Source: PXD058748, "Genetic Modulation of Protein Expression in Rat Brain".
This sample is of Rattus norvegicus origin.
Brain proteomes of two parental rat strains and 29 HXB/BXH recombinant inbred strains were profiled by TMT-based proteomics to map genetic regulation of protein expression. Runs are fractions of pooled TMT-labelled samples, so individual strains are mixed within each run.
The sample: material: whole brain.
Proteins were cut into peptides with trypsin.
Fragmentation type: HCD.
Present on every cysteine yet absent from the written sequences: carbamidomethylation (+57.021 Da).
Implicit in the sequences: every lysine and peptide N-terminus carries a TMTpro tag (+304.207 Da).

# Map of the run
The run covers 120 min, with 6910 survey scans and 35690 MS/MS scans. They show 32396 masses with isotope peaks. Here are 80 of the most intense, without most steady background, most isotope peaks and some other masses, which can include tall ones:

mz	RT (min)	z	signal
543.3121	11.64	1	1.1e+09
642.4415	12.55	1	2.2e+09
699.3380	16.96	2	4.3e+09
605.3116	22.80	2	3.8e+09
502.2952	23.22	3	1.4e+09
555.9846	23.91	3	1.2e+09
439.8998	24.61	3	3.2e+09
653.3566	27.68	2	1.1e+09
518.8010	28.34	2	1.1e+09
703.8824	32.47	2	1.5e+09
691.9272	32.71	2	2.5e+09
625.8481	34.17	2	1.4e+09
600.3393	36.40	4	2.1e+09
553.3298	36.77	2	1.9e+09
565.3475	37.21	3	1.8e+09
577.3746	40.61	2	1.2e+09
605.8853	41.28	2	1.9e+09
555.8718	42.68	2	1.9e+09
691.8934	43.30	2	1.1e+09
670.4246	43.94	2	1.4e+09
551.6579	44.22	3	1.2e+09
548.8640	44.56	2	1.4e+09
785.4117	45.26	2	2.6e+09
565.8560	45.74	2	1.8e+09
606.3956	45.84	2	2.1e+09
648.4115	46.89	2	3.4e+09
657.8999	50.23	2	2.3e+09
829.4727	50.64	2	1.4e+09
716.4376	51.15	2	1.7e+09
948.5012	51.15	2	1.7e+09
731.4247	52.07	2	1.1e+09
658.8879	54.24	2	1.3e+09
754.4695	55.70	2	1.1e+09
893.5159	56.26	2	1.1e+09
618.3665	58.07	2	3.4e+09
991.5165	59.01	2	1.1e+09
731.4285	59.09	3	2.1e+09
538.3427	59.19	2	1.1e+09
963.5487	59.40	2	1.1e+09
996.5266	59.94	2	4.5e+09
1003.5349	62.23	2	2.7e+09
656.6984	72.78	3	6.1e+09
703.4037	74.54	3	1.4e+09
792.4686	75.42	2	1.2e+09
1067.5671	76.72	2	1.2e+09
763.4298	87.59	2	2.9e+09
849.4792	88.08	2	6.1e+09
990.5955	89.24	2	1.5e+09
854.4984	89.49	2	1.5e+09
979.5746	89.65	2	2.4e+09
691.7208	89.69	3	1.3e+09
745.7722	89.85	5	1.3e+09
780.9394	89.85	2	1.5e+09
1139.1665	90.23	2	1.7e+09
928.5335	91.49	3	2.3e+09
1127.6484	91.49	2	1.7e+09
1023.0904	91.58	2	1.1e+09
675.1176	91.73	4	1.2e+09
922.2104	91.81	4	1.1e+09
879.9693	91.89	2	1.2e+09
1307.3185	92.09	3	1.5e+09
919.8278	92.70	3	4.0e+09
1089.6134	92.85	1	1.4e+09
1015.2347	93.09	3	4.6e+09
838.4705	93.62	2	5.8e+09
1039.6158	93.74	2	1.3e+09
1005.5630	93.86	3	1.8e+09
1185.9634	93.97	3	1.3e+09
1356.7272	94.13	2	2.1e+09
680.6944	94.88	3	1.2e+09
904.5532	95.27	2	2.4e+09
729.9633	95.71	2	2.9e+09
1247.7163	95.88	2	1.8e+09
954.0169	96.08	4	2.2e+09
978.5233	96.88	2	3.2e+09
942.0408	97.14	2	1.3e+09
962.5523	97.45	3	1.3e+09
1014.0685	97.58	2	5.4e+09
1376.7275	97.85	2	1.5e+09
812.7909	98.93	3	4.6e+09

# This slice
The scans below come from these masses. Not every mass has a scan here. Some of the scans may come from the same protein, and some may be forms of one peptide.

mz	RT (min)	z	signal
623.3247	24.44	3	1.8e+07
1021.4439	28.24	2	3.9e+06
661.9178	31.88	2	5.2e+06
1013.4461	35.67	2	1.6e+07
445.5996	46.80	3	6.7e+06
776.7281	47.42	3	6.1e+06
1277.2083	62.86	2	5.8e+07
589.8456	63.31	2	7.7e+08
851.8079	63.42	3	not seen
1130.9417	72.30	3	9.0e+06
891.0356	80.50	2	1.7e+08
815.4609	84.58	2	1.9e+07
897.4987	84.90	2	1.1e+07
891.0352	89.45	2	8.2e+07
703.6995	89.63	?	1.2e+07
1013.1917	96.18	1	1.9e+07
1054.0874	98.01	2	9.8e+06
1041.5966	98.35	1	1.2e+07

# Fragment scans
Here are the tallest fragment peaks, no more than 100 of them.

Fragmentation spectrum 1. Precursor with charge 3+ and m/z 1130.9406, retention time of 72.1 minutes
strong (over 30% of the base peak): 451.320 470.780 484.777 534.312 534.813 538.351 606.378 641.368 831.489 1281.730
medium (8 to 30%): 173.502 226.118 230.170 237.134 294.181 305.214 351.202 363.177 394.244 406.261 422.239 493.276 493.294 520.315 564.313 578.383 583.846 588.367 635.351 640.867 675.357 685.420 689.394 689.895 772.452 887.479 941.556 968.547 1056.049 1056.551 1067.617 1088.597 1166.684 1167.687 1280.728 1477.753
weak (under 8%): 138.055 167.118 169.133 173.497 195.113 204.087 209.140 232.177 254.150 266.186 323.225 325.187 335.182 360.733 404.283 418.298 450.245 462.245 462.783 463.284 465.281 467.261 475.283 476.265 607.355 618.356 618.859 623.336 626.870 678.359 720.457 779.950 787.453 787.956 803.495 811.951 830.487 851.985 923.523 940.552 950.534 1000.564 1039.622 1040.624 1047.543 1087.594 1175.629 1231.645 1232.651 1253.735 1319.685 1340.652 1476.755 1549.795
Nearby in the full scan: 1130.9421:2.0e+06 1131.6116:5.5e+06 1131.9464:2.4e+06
First choice: TSLPQHVVNPPVGAAAAGTSGSSLDSFSK
Confidence: 0.99
Alternative assignments: nothing close
Protein: Proline-rich transmembrane protein 3 (Prrt3, D3ZWQ0)
Ion assignments:
PP-CO internal 167.118
PP internal 195.113
HV-CO internal 209.140
PQ internal 226.118
HV internal 237.134
PVG internal 254.150
PPV internal 294.181
intact tag 305.214
PVGA internal 325.187
PPVG internal 351.202
PQH internal 363.177
b1 406.261
PPVGA internal 422.239
HVVN internal 450.245
y1 451.320
PQHV internal 462.245
PVGAAA internal 467.261
b2-H2O 475.283
b6-NH3++ 476.265
b6++ 484.777
PPVGAA internal 493.276
b2 493.294
b7++ 534.312
b7++ iso1 534.813
y2 538.351
a3 578.383
b8++ 583.846
b3-H2O 588.367
b3 606.378
b9++ 640.867
b9++ iso1 641.368
PQHVVN internal 675.357
y3 685.420
b10++ 689.394
b10++ iso1 689.895
y4 772.452
b12++ 787.453
b12++ iso1 787.956
a5 803.495
b5 831.489
y5 887.479
a6 940.552
a6 iso1 941.556
b6-H2O 950.534
b6 968.547
y6 1000.564
a7 1039.622
y20-NH3++ 1047.543
y20++ 1056.049
y20++ iso1 1056.551
b7 1067.617
y7 1087.594
b8 1166.684
b8 iso1 1167.687
y9 1231.645
y9 iso1 1232.651
b9 1280.728
b9 iso1 1281.730
y12 1476.755
y12 iso1 1477.753

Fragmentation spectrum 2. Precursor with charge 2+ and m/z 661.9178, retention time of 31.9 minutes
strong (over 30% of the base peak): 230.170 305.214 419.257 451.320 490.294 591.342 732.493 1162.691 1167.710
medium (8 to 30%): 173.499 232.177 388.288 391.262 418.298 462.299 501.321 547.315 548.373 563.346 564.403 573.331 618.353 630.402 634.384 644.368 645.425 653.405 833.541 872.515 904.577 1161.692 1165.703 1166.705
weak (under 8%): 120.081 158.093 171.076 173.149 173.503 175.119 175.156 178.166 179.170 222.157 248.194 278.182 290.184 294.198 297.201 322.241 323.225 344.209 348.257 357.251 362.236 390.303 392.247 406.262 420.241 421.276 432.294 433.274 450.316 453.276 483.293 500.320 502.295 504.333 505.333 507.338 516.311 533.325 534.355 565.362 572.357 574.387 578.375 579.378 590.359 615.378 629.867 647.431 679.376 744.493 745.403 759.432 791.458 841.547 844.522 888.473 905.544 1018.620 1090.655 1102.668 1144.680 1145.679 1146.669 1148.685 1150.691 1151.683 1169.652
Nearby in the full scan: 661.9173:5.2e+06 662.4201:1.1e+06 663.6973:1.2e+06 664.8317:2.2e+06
First choice: NATAPLK
Confidence: 0.85
Alternative assignments: something else (0.15)
Protein: Survival motor neuron protein (Q2KP10)
Ion assignments:
intact tag 305.214
a1 391.262
b1 419.257
y1 451.320
a2 462.299
b2 490.294
a3 563.346
y2 564.403
b3-H2O 573.331
b3 591.342
b4-H2O 644.368
p-NH3++ 653.405
y4 732.493
b5 759.432
y5 833.541
a6 844.522
b6 872.515
y6 904.577

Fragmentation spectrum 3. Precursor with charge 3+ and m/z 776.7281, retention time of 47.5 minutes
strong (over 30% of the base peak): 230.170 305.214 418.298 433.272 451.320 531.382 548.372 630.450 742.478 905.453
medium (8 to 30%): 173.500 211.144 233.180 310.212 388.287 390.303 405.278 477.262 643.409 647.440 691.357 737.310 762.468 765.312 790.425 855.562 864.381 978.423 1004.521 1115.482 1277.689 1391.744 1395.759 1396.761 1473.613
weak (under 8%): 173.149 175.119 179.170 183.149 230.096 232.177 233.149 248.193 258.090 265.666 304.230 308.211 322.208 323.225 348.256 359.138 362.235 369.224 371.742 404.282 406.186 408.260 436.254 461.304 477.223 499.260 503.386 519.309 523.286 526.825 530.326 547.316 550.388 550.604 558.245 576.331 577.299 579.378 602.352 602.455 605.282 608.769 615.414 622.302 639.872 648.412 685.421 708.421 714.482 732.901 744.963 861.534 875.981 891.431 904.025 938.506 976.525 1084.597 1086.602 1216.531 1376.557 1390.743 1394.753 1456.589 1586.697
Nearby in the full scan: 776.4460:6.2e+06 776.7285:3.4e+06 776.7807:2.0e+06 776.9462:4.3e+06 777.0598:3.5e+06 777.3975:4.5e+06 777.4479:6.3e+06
First choice: QPLVLPCTHNVCQACAR
Confidence: 0.99
Alternative assignments: nothing close
Protein: Tripartite motif-containing protein 46 (Trim46, A0A0G2JXN2)
Ion assignments:
y1 175.119
intact tag 305.214
PLV internal 310.212
PCT internal 359.138
a1 405.278
y3 406.186
b1 433.272
y4 477.223
b2 530.326
y9++ 558.245
y5 605.282
y10++ 608.769
a3 615.414
b3 643.409
a4 714.482
b10++ 732.901
y12++ 737.310
b4 742.478
y6 765.312
b5 855.562
y7 864.381
y8 978.423
y9 1115.482
y10 1216.531
y11 1376.557
y12-NH3 1456.589
y12 1473.613
y13 1586.697

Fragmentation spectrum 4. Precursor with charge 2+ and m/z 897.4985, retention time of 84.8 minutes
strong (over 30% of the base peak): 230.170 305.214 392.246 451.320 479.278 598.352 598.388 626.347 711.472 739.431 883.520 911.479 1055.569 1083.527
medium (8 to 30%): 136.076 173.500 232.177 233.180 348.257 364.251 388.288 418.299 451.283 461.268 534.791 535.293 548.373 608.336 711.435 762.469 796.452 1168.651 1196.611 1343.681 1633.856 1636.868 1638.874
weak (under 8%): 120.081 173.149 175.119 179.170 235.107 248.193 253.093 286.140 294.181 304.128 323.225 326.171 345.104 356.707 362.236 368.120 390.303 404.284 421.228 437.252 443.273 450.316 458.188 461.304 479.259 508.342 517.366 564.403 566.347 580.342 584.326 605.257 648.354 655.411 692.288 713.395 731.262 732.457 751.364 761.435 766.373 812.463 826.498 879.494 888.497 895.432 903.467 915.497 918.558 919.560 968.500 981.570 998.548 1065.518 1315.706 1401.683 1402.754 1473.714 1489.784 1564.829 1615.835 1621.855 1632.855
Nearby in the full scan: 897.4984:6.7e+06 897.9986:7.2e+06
First choice: SSFIGDGDIFK
Confidence: 0.99
Alternative assignments: nothing close
Protein: Adhesion G protein-coupled receptor B1 (Adgrb1, C0HL12)
Ion assignments:
imm(F) 120.081
SF internal 235.107
IGD internal 286.140
intact tag 305.214
GDGD internal 345.104
a1 364.251
b1 392.246
a2 451.283
y1 451.320
b2-H2O 461.268
b2 479.278
a3 598.352
y2 598.388
b3-H2O 608.336
b3 626.347
a4 711.435
y3 711.472
b4 739.431
b5 796.452
y4 826.498
y5 883.520
p-H2O++ 888.497
b6 911.479
b7 968.500
y6 998.548
y7 1055.569
b8-H2O 1065.518
b8 1083.527
y8 1168.651
b9 1196.611
b10 1343.681
y10 1402.754

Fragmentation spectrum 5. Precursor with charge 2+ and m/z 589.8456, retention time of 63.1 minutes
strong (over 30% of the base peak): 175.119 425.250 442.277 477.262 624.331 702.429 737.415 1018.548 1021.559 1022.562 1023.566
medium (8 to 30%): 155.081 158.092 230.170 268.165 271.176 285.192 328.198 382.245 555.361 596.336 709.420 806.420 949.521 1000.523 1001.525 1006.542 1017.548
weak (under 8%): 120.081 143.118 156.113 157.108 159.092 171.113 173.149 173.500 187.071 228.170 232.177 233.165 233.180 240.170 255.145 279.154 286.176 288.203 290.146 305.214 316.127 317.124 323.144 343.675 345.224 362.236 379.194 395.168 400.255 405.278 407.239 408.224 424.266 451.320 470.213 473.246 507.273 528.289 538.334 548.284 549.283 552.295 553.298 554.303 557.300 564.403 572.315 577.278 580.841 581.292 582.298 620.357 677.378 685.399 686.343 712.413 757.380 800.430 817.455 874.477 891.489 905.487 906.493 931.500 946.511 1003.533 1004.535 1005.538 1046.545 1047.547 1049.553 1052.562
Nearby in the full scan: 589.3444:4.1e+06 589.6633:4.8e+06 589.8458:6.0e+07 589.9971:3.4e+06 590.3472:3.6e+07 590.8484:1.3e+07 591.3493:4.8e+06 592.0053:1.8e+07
First choice: GDFIPGLR
Confidence: 0.99
Alternative assignments: nothing close
Protein: Pyruvate dehydrogenase E1 component subunit alpha, somatic form, mitochondrial (Pdha1, P26284)
Ion assignments:
imm(F) 120.081
GL-CO internal 143.118
PG internal 155.081
y1-H2O 157.108
y1-NH3 158.092
GL internal 171.113
y1 175.119
IPG internal 268.165
y2-NH3 271.176
y2 288.203
intact tag 305.214
y3-NH3 328.198
y3 345.224
b1 362.236
y4-H2O 424.266
y4-NH3 425.250
y4 442.277
b2 477.262
y5-NH3 538.334
y5 555.361
p-H2O++ 580.841
a3 596.336
b3 624.331
y6-NH3 685.399
y6 702.429
a4 709.420
b4 737.415
y7-NH3 800.430
y7 817.455
b6 891.489

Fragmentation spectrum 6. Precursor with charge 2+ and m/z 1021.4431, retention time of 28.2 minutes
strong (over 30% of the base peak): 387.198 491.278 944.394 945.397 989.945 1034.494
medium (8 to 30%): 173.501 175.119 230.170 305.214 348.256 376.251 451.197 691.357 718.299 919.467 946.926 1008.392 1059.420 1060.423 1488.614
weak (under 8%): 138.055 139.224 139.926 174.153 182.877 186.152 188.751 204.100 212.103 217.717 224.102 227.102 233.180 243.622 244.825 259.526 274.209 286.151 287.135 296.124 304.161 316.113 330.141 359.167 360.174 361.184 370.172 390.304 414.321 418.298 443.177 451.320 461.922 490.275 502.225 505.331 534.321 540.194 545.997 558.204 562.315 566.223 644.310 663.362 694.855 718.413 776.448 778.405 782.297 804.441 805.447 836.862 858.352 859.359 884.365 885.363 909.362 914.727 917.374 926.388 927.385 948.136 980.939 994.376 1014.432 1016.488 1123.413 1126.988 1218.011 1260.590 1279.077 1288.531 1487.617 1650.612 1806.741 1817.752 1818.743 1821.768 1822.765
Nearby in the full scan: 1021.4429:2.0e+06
First choice: ADAELDDPESEDM[Oxidation]ER
Confidence: 0.99
Alternative assignments: nothing close
Protein: Voltage-dependent calcium channel subunit alpha-2/delta-2 (Cacna2d2, Q8CFG6)
Ion assignments:
y1 175.119
y2-H2O 286.151
y2-NH3 287.135
y2 304.161
intact tag 305.214
DAE internal 316.113
a1 348.256
b1 376.251
y3-CH4SO 387.198
PESE internal 443.177
y3 451.197
b2 491.278
y4-CH4SO 502.225
a3 534.321
PESED internal 558.204
b3 562.315
y4 566.223
a4 663.362
b4 691.357
y6-CH4SO 718.299
a5 776.448
y6 782.297
b5 804.441
b5 iso1 805.447
b6 919.467
y8-CH4SO 944.394
y8-CH4SO iso1 945.397
y8 1008.392
b7-H2O 1016.488
b7 1034.494
y9-CH4SO 1059.420
y9-CH4SO iso1 1060.423
y9 1123.413
b9 1260.590
y13-CH4SO 1487.617

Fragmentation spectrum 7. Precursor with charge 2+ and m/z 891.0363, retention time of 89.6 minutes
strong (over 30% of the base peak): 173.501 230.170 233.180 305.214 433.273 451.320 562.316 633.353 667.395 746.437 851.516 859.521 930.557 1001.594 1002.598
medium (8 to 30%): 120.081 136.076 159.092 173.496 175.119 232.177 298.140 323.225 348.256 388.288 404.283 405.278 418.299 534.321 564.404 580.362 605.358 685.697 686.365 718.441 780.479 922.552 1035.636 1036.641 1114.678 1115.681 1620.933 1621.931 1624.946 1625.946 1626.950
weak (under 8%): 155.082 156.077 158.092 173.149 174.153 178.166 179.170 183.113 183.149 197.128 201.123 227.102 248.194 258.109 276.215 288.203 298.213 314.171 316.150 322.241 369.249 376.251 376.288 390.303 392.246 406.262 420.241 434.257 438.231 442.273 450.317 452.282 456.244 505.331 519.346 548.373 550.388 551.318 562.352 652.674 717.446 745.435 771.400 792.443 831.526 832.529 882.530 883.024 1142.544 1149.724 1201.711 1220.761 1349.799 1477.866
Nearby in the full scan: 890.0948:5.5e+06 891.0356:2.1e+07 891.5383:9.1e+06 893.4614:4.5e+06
First choice: QEALLAAISEK
Confidence: 0.99
Alternative assignments: nothing close
Protein: ERC protein 2 (Erc2, Q8K3M6) (or a close relative)
Ion assignments:
IS-H2O internal 183.113
IS internal 201.123
ALL internal 298.213
intact tag 305.214
EAL internal 314.171
ALLA internal 369.249
a1 405.278
b1 433.273
y1 451.320
a2 534.321
b2 562.316
y2-H2O 562.352
y2 580.362
a3 605.358
b3 633.353
y3 667.395
a4 718.441
b4 746.437
y4 780.479
a5 831.526
y5 851.516
b5 859.521
p-NH3++ 882.530
p-NH3++ iso1 883.024
y6 922.552
b6 930.557
b7 1001.594
b7 iso1 1002.598
y7 1035.636
b8 1114.678
b8 iso1 1115.681
b9 1201.711

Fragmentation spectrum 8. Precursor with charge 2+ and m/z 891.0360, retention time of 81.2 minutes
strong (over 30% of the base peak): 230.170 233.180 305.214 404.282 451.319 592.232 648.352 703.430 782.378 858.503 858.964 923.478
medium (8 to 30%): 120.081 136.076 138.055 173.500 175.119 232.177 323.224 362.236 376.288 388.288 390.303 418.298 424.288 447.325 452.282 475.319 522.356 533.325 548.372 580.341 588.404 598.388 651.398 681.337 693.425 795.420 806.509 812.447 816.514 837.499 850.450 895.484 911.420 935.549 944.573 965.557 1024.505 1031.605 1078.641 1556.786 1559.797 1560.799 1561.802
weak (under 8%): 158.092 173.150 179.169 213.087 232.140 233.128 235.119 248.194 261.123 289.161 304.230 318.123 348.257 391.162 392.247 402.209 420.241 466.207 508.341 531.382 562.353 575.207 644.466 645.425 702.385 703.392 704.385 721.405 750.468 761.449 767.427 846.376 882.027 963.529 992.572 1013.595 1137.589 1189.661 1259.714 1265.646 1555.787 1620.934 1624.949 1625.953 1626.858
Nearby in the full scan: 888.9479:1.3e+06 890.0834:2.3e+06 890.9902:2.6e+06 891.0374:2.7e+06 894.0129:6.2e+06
First choice: GILDIQSVEAK
Confidence: 0.99
Alternative assignments: nothing close
Protein: Small VCP/p97-interacting protein (Svip, P0C0A9)
Ion assignments:
intact tag 305.214
b1 362.236
a2 447.325
y1 451.319
b2 475.319
y2 522.356
b3 588.404
y3 651.398
b4 703.430
y4 750.468
b5 816.514
y5 837.499
p-H2O++ 882.027
b6 944.573
y6 965.557
b7-H2O 1013.595
b7 1031.605
y7 1078.641
b9 1259.714

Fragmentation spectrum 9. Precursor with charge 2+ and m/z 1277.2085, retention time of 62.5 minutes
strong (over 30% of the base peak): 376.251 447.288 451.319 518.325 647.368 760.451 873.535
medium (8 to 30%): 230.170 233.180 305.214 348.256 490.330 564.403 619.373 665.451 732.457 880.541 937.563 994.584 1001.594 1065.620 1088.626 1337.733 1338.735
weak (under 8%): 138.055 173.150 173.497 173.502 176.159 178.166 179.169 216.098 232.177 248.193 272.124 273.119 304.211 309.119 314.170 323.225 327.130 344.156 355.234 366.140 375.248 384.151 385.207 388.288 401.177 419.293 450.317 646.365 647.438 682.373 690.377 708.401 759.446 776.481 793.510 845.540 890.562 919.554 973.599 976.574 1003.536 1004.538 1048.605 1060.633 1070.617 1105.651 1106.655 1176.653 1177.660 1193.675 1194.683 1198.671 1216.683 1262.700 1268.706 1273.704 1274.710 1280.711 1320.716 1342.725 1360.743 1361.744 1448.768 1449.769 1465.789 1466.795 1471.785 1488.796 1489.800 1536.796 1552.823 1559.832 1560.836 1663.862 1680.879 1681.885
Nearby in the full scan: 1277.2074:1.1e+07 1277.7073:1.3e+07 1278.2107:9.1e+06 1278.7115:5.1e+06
First choice: AAAELLQSQGSQAGGSQTLK
Confidence: 0.99
Alternative assignments: nothing close
Protein: a variant or close relative of Septin-11 (Septin11, B3GNI6)
Ion assignments:
QS internal 216.098
AAE internal 272.124
SQG internal 273.119
intact tag 305.214
AEL internal 314.170
QSQ internal 344.156
a1 348.256
LLQ internal 355.234
b1 376.251
AAEL internal 385.207
QSQG internal 401.177
a2 419.293
b2 447.288
y1 451.319
a3 490.330
b3 518.325
y2 564.403
a4 619.373
b4 647.368
y3-H2O 647.438
y3 665.451
a5 732.457
b5 760.451
y4-NH3 776.481
y4 793.510
a6 845.540
b6 873.535
y5 880.541
y6-H2O 919.554
y6 937.563
a7 973.599
y7-H2O 976.574
y7 994.584
b7 1001.594
a8 1060.633
y8 1065.620
b8-H2O 1070.617
b8 1088.626
y9-NH3 1176.653
y9-NH3 iso1 1177.660
y9 1193.675
y9 iso1 1194.683
b9-H2O 1198.671
b9 1216.683
y10-H2O 1262.700
p-NH3++ 1268.706
b10 1273.704
b10 iso1 1274.710
y10 1280.711
y11-NH3 1320.716
y11 1337.733
y11 iso1 1338.735
b11-H2O 1342.725
b11 1360.743
b11 iso1 1361.744
y12-NH3 1448.768
y12-NH3 iso1 1449.769
y12 1465.789
b12 1488.796
b12 iso1 1489.800
y13 1552.823
b13 1559.832
b13 iso1 1560.836
y14-NH3 1663.862
y14 1680.879
y14 iso1 1681.885

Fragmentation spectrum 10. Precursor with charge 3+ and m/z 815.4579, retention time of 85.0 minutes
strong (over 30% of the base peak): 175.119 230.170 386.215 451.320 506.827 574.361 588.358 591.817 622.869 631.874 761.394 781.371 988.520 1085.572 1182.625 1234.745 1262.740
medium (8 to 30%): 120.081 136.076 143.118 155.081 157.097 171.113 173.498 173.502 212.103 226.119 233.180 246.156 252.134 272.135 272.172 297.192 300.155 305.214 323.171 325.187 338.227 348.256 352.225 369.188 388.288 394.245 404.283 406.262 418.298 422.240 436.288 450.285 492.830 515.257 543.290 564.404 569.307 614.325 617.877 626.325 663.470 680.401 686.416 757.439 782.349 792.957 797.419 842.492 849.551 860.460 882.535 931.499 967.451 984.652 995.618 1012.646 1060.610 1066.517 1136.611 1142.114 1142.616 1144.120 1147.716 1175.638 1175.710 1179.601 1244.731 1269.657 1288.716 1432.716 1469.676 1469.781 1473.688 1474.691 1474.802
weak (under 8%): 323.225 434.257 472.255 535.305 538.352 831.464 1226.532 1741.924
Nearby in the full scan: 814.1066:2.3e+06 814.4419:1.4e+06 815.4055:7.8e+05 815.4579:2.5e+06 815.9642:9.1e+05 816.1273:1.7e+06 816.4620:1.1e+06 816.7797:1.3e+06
First choice: LREPVLYSPPGAVFVEPNR
Confidence: 0.99
Alternative assignments: nothing close
Protein: SLIT and NTRK-like family, member 5 (Slitrk5, M0R9U3)
Ion assignments:
imm(F) 120.081
imm(Y) 136.076
AV-CO internal 143.118
PG internal 155.081
AV internal 171.113
y1 175.119
PN internal 212.103
PGA internal 226.119
PPG internal 252.134
y2-NH3 272.135
intact tag 305.214
PPGA internal 323.171
PGAV internal 325.187
b3++ 352.225
y3-NH3 369.188
y3 386.215
b1 418.298
PPGAV internal 422.240
b5++ 450.285
PGAVF internal 472.255
b6++ 506.827
y4 515.257
y10++ 543.290
PPGAVF internal 569.307
b7++ 588.358
y11++ 591.817
y5 614.325
b8-H2O++ 622.869
y12-H2O++ 626.325
b8++ 631.874
b9++ 680.401
b3-NH3 686.416
b11++ 757.439
y6 761.394
b12++ 792.957
b13++ 842.492
y7 860.460
b5-NH3 882.535
y8 931.499
a6 984.652
y9 988.520
b6-NH3 995.618
b6 1012.646
y10 1085.572
a7 1147.716
b7 1175.710
y11 1182.625
a8 1234.745
b8-H2O 1244.731
b8 1262.740
y12 1269.657
y13 1432.716
y16 1741.924
Probable second peptide in the scan: TEMDWVLK (2+), giving y1 451.320, b2 535.305, y2 564.404, y3 663.470, b4 781.371, y4 849.551, b5 967.451, b6 1066.517, b7 1179.601

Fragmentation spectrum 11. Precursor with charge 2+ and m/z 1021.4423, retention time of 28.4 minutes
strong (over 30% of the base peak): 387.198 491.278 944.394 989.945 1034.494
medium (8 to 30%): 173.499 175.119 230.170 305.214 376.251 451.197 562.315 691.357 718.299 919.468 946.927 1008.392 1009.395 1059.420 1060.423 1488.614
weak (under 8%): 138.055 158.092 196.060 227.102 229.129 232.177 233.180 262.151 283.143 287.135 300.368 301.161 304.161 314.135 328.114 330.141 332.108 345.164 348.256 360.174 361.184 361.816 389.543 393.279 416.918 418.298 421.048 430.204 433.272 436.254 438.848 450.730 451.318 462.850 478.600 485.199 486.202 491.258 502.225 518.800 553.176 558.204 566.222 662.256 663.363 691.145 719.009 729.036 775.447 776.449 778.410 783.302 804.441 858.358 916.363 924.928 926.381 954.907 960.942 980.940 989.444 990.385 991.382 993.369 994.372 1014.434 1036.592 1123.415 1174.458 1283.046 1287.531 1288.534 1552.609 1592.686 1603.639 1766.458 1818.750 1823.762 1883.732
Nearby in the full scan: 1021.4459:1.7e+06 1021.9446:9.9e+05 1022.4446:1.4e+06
The same precursor as scan 6 and at about the same time. Recurring here: that scan's b6, b7, y1, y2, y3, y4, y8 and y9.
First choice: ADAELDDPESEDM[Oxidation]ER
Confidence: 0.99
Alternative assignments: nothing close
Protein: Voltage-dependent calcium channel subunit alpha-2/delta-2 (Cacna2d2, Q8CFG6)
Ion assignments:
y1-NH3 158.092
y1 175.119
y2-NH3 287.135
y2 304.161
intact tag 305.214
PES internal 314.135
DDP internal 328.114
SED internal 332.108
a1 348.256
b1 376.251
y3-CH4SO 387.198
y3 451.197
b2 491.278
y4-CH4SO 502.225
PESED internal 558.204
b3 562.315
y4 566.222
a4 663.363
b4 691.357
y6-CH4SO 718.299
a5 776.449
b5 804.441
b6 919.468
y8-CH4SO 944.394
p-CH4SO++ 989.444
y8-H2O 990.385
y8-H2O iso1 991.382
y8 1008.392
y8 iso1 1009.395
b7 1034.494
y9-CH4SO 1059.420
y9-CH4SO iso1 1060.423
y9 1123.415
y11-CH4SO 1287.531
y11-CH4SO iso1 1288.534

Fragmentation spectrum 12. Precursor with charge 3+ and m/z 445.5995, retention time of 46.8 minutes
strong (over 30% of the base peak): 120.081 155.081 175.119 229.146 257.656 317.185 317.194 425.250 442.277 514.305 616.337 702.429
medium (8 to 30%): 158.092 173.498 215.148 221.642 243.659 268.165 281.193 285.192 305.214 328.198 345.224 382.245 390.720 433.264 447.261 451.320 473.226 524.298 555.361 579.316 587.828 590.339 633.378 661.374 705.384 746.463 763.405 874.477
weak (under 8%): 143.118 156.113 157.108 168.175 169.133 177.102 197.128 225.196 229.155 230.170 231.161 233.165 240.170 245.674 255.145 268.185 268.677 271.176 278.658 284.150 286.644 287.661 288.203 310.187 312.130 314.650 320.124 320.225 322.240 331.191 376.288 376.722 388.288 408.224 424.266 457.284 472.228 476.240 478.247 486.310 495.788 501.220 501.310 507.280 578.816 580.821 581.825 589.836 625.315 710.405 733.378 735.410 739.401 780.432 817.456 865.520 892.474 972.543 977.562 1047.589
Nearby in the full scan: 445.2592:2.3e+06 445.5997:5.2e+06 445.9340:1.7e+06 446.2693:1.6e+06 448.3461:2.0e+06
Against scan 5, the neutral mass is about 156.10 Da heavier. Shared peaks include scan 5's y1, y2, y3, y4, y5, y6 and y7. Shifted by that mass: that scan's b3 to 780.432 (b4 here), b6 to 1047.589 (b7 here).
First choice: RGDFIPGLR
Confidence: 0.99
Alternative assignments: nothing close
Protein: Pyruvate dehydrogenase E1 component subunit alpha, somatic form, mitochondrial (Pdha1, P26284)
Ion assignments:
imm(F) 120.081
PG internal 155.081
y1-H2O 157.108
y1-NH3 158.092
y1 175.119
y4++ 221.642
b1++ 231.161
IPG internal 268.165
y2-NH3 271.176
y2 288.203
intact tag 305.214
b3++ 317.185
GDF internal 320.124
y3-NH3 328.198
y3 345.224
b4++ 390.720
y4-H2O 424.266
y4-NH3 425.250
y4 442.277
b5++ 447.261
b6++ 495.788
b2-NH3 501.310
b7++ 524.298
y5 555.361
b3-NH3 616.337
y6 702.429
b4-NH3 763.405
b4 780.432
y7 817.456
y8 874.477
b7 1047.589

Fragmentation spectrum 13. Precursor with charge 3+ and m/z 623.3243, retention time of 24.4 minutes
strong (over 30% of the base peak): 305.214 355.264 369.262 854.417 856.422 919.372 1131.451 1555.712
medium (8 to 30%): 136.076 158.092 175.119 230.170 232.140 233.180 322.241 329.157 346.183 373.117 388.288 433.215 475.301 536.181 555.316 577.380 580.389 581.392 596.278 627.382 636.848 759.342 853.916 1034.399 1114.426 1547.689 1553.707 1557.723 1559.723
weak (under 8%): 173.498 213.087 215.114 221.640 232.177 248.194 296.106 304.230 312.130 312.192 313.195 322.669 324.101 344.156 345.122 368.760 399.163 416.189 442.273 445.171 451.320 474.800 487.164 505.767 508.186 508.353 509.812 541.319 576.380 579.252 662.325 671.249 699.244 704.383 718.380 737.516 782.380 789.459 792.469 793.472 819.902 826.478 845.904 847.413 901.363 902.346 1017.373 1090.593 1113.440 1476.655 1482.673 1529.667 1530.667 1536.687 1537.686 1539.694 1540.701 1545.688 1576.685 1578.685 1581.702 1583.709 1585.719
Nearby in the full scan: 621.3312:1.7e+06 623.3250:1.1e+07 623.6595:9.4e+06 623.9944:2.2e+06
First choice: KPDCYYSNGR
Confidence: 0.99
Alternative assignments: nothing close
Protein: Carboxypeptidase M (Cpm, A6IGT0)
Ion assignments:
imm(Y) 136.076
y1-NH3 158.092
y1 175.119
PD internal 213.087
y2-NH3 215.114
y2 232.140
CY-CO internal 296.106
intact tag 305.214
CY internal 324.101
y3-NH3 329.157
y3 346.183
b1++ 369.262
PDC internal 373.117
y4-NH3 416.189
y4 433.215
b3++ 475.301
CYY internal 487.164
PDCY internal 536.181
b4++ 555.316
y5-NH3 579.252
y5 596.278
b5++ 636.848
PDCYY internal 699.244
b6++ 718.380
b1 737.516
y6 759.342
y7-H2O 901.363
y7-NH3 902.346
y7 919.372
y8-NH3 1017.373
y8 1034.399
y9-H2O 1113.440
y9-NH3 1114.426
y9 1131.451

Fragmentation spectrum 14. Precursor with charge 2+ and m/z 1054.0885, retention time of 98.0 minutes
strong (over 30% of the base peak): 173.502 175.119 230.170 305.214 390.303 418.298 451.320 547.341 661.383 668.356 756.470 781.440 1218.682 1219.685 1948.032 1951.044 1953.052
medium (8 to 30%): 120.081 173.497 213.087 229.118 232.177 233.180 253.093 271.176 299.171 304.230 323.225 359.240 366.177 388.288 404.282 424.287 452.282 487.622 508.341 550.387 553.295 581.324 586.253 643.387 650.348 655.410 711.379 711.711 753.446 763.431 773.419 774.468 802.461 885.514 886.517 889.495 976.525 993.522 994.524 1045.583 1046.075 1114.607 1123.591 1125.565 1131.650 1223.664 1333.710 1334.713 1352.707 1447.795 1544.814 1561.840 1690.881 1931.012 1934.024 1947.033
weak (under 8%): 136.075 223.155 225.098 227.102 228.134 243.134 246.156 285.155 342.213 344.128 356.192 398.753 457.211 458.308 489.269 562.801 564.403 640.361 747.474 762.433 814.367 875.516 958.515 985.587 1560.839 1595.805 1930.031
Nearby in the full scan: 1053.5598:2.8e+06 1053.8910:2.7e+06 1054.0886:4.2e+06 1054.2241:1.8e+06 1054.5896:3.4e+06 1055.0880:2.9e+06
First choice: LENIDSFVELGQVALR
Confidence: 0.99
Alternative assignments: nothing close
Protein: Nicastrin (Ncstn, Q8CGU6)
Ion assignments:
imm(F) 120.081
y1 175.119
y2-NH3 271.176
GQV internal 285.155
LGQ internal 299.171
intact tag 305.214
y3-NH3 342.213
GQVA internal 356.192
y3 359.240
a1 390.303
b1 418.298
y4 458.308
FVEL internal 489.269
b2 547.341
y6 643.387
b3 661.383
y7 756.470
b4 774.468
y8 885.514
b5 889.495
b6-H2O 958.515
b6 976.525
p-NH3++ 1045.583
p-NH3++ iso1 1046.075
b7 1123.591
y10 1131.650
y11 1218.682
y11 iso1 1219.685
y12 1333.710
y14 1560.839

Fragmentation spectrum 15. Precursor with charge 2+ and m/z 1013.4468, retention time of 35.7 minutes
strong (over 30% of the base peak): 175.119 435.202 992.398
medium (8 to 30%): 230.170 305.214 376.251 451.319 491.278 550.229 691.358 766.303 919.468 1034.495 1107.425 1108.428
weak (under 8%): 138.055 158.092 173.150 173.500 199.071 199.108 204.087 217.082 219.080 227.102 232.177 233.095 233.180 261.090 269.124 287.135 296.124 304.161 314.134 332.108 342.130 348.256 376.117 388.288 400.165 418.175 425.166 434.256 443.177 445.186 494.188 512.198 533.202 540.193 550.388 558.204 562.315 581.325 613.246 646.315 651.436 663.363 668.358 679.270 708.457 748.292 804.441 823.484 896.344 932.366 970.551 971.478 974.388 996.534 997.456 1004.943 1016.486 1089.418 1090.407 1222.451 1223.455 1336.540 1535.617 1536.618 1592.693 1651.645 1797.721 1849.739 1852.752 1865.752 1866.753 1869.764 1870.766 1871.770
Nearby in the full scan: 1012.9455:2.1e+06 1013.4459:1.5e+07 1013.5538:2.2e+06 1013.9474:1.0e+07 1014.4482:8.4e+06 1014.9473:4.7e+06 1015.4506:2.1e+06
Relative to scan 11, this peptide measures about 15.99 Da lighter. Recurring here: scan 11's b2, b3, b4, b5, b6, b7, y1 and y2. Shifted by that mass: scan 11's y3 to 435.202, y4 to 550.229, y8 to 992.398, y9 to 1107.425.
First choice: ADAELDDPESEDMER
Confidence: 0.99
Alternative assignments: nothing close
Protein: Voltage-dependent calcium channel subunit alpha-2/delta-2 (Cacna2d2, Q8CFG6)
Ion assignments:
y1-NH3 158.092
y1 175.119
ES-H2O internal 199.071
PE-CO internal 199.108
ES internal 217.082
PE internal 227.102
ME-CO internal 233.095
ME internal 261.090
y2-NH3 287.135
PES-H2O internal 296.124
y2 304.161
intact tag 305.214
PES internal 314.134
SED internal 332.108
DPE internal 342.130
a1 348.256
EDM internal 376.117
b1 376.251
y3-NH3 418.175
y3 435.202
PESE internal 443.177
b2 491.278
y4-NH3 533.202
y4 550.229
PESED internal 558.204
b3 562.315
a4 663.363
y5 679.270
b4 691.358
y6-H2O 748.292
y6 766.303
b5 804.441
b6 919.468
y8-H2O 974.388
y8 992.398
b7-H2O 1016.486
b7 1034.495
y9-H2O 1089.418
y9-NH3 1090.407
y9 1107.425
y9 iso1 1108.428
y10 1222.451
y10 iso1 1223.455
y13 1535.617

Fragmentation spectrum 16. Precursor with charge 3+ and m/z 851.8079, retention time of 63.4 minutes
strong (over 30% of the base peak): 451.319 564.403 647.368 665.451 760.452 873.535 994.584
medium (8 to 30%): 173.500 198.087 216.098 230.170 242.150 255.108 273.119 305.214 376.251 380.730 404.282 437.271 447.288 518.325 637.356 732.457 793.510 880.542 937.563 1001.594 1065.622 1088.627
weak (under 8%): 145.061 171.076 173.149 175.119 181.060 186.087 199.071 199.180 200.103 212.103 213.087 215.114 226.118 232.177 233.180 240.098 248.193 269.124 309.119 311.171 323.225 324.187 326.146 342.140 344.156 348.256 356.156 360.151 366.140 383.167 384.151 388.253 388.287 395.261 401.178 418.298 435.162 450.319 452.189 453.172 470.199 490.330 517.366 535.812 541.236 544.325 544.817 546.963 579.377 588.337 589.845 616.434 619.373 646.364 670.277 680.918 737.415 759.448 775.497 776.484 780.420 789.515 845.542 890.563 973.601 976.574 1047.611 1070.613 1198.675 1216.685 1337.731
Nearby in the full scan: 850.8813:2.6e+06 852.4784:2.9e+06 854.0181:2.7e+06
The same neutral mass as scan 9, at another charge. Shared peaks include scan 9's y2, y3, y4, y5, y6, y7, y8 and y11.
First choice: AAAELLQSQGSQAGGSQTLK
Confidence: 0.99
Alternative assignments: nothing close
Protein: a variant or close relative of Septin-11 (Septin11, B3GNI6)
Ion assignments:
GS internal 145.061
QG internal 186.087
QS-H2O internal 198.087
QA internal 200.103
QS internal 216.098
LQ internal 242.150
SQG-H2O internal 255.108
SQG internal 273.119
intact tag 305.214
QSQ-H2O internal 326.146
QSQ internal 344.156
a1 348.256
SQGS internal 360.151
b1 376.251
y4-H2O++ 388.253
QSQG internal 401.178
b2 447.288
y1 451.319
a3 490.330
b3 518.325
y2 564.403
y9-H2O++ 588.337
a4 619.373
b4 647.368
y3 665.451
a5 732.457
b5 760.452
y4-H2O 775.497
y4-NH3 776.484
y4 793.510
a6 845.542
b6 873.535
y5 880.542
y6 937.563
a7 973.601
y7-H2O 976.574
y7 994.584
b7 1001.594
y8-H2O 1047.611
y8 1065.622
b8-H2O 1070.613
b8 1088.627
b9-H2O 1198.675
b9 1216.685
y11 1337.731

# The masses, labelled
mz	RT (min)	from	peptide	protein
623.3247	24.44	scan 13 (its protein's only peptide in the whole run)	KPDCYYSNGR	Cpm (rests on one peptide)
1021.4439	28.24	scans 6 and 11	ADAELDDPESEDM[Oxidation]ER	Cacna2d2
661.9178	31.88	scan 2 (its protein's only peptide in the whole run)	NATAPLK	Survival motor neuron protein (Q2KP10) (rests on one peptide)
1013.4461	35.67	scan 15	ADAELDDPESEDMER	Cacna2d2
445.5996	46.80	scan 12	RGDFIPGLR	Pdha1
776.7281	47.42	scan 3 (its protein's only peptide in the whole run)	QPLVLPCTHNVCQACAR	Trim46 (rests on one peptide)
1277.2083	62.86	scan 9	AAAELLQSQGSQAGGSQTLK	a variant or close relative of Septin11
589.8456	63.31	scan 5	GDFIPGLR	Pdha1
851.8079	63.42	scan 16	AAAELLQSQGSQAGGSQTLK	a variant or close relative of Septin11
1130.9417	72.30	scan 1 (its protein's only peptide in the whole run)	TSLPQHVVNPPVGAAAAGTSGSSLDSFSK	Prrt3 (rests on one peptide)
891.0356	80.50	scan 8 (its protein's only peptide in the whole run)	GILDIQSVEAK	Svip (rests on one peptide)
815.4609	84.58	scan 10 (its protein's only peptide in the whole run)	LREPVLYSPPGAVFVEPNR	Slitrk5 (rests on one peptide)
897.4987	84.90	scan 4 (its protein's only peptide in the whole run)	SSFIGDGDIFK	Adgrb1 (rests on one peptide)
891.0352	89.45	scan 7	QEALLAAISEK	Erc2 (or a close relative)
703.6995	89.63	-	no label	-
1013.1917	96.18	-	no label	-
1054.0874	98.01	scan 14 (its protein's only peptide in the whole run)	LENIDSFVELGQVALR	Ncstn (rests on one peptide)
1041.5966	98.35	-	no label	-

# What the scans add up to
- Scans 5 and 12: 2 peptides of Pyruvate dehydrogenase E1 component subunit alpha, somatic form, mitochondrial (Pdha1, P26284). These scans cover residues 245-253 of its 390 residues.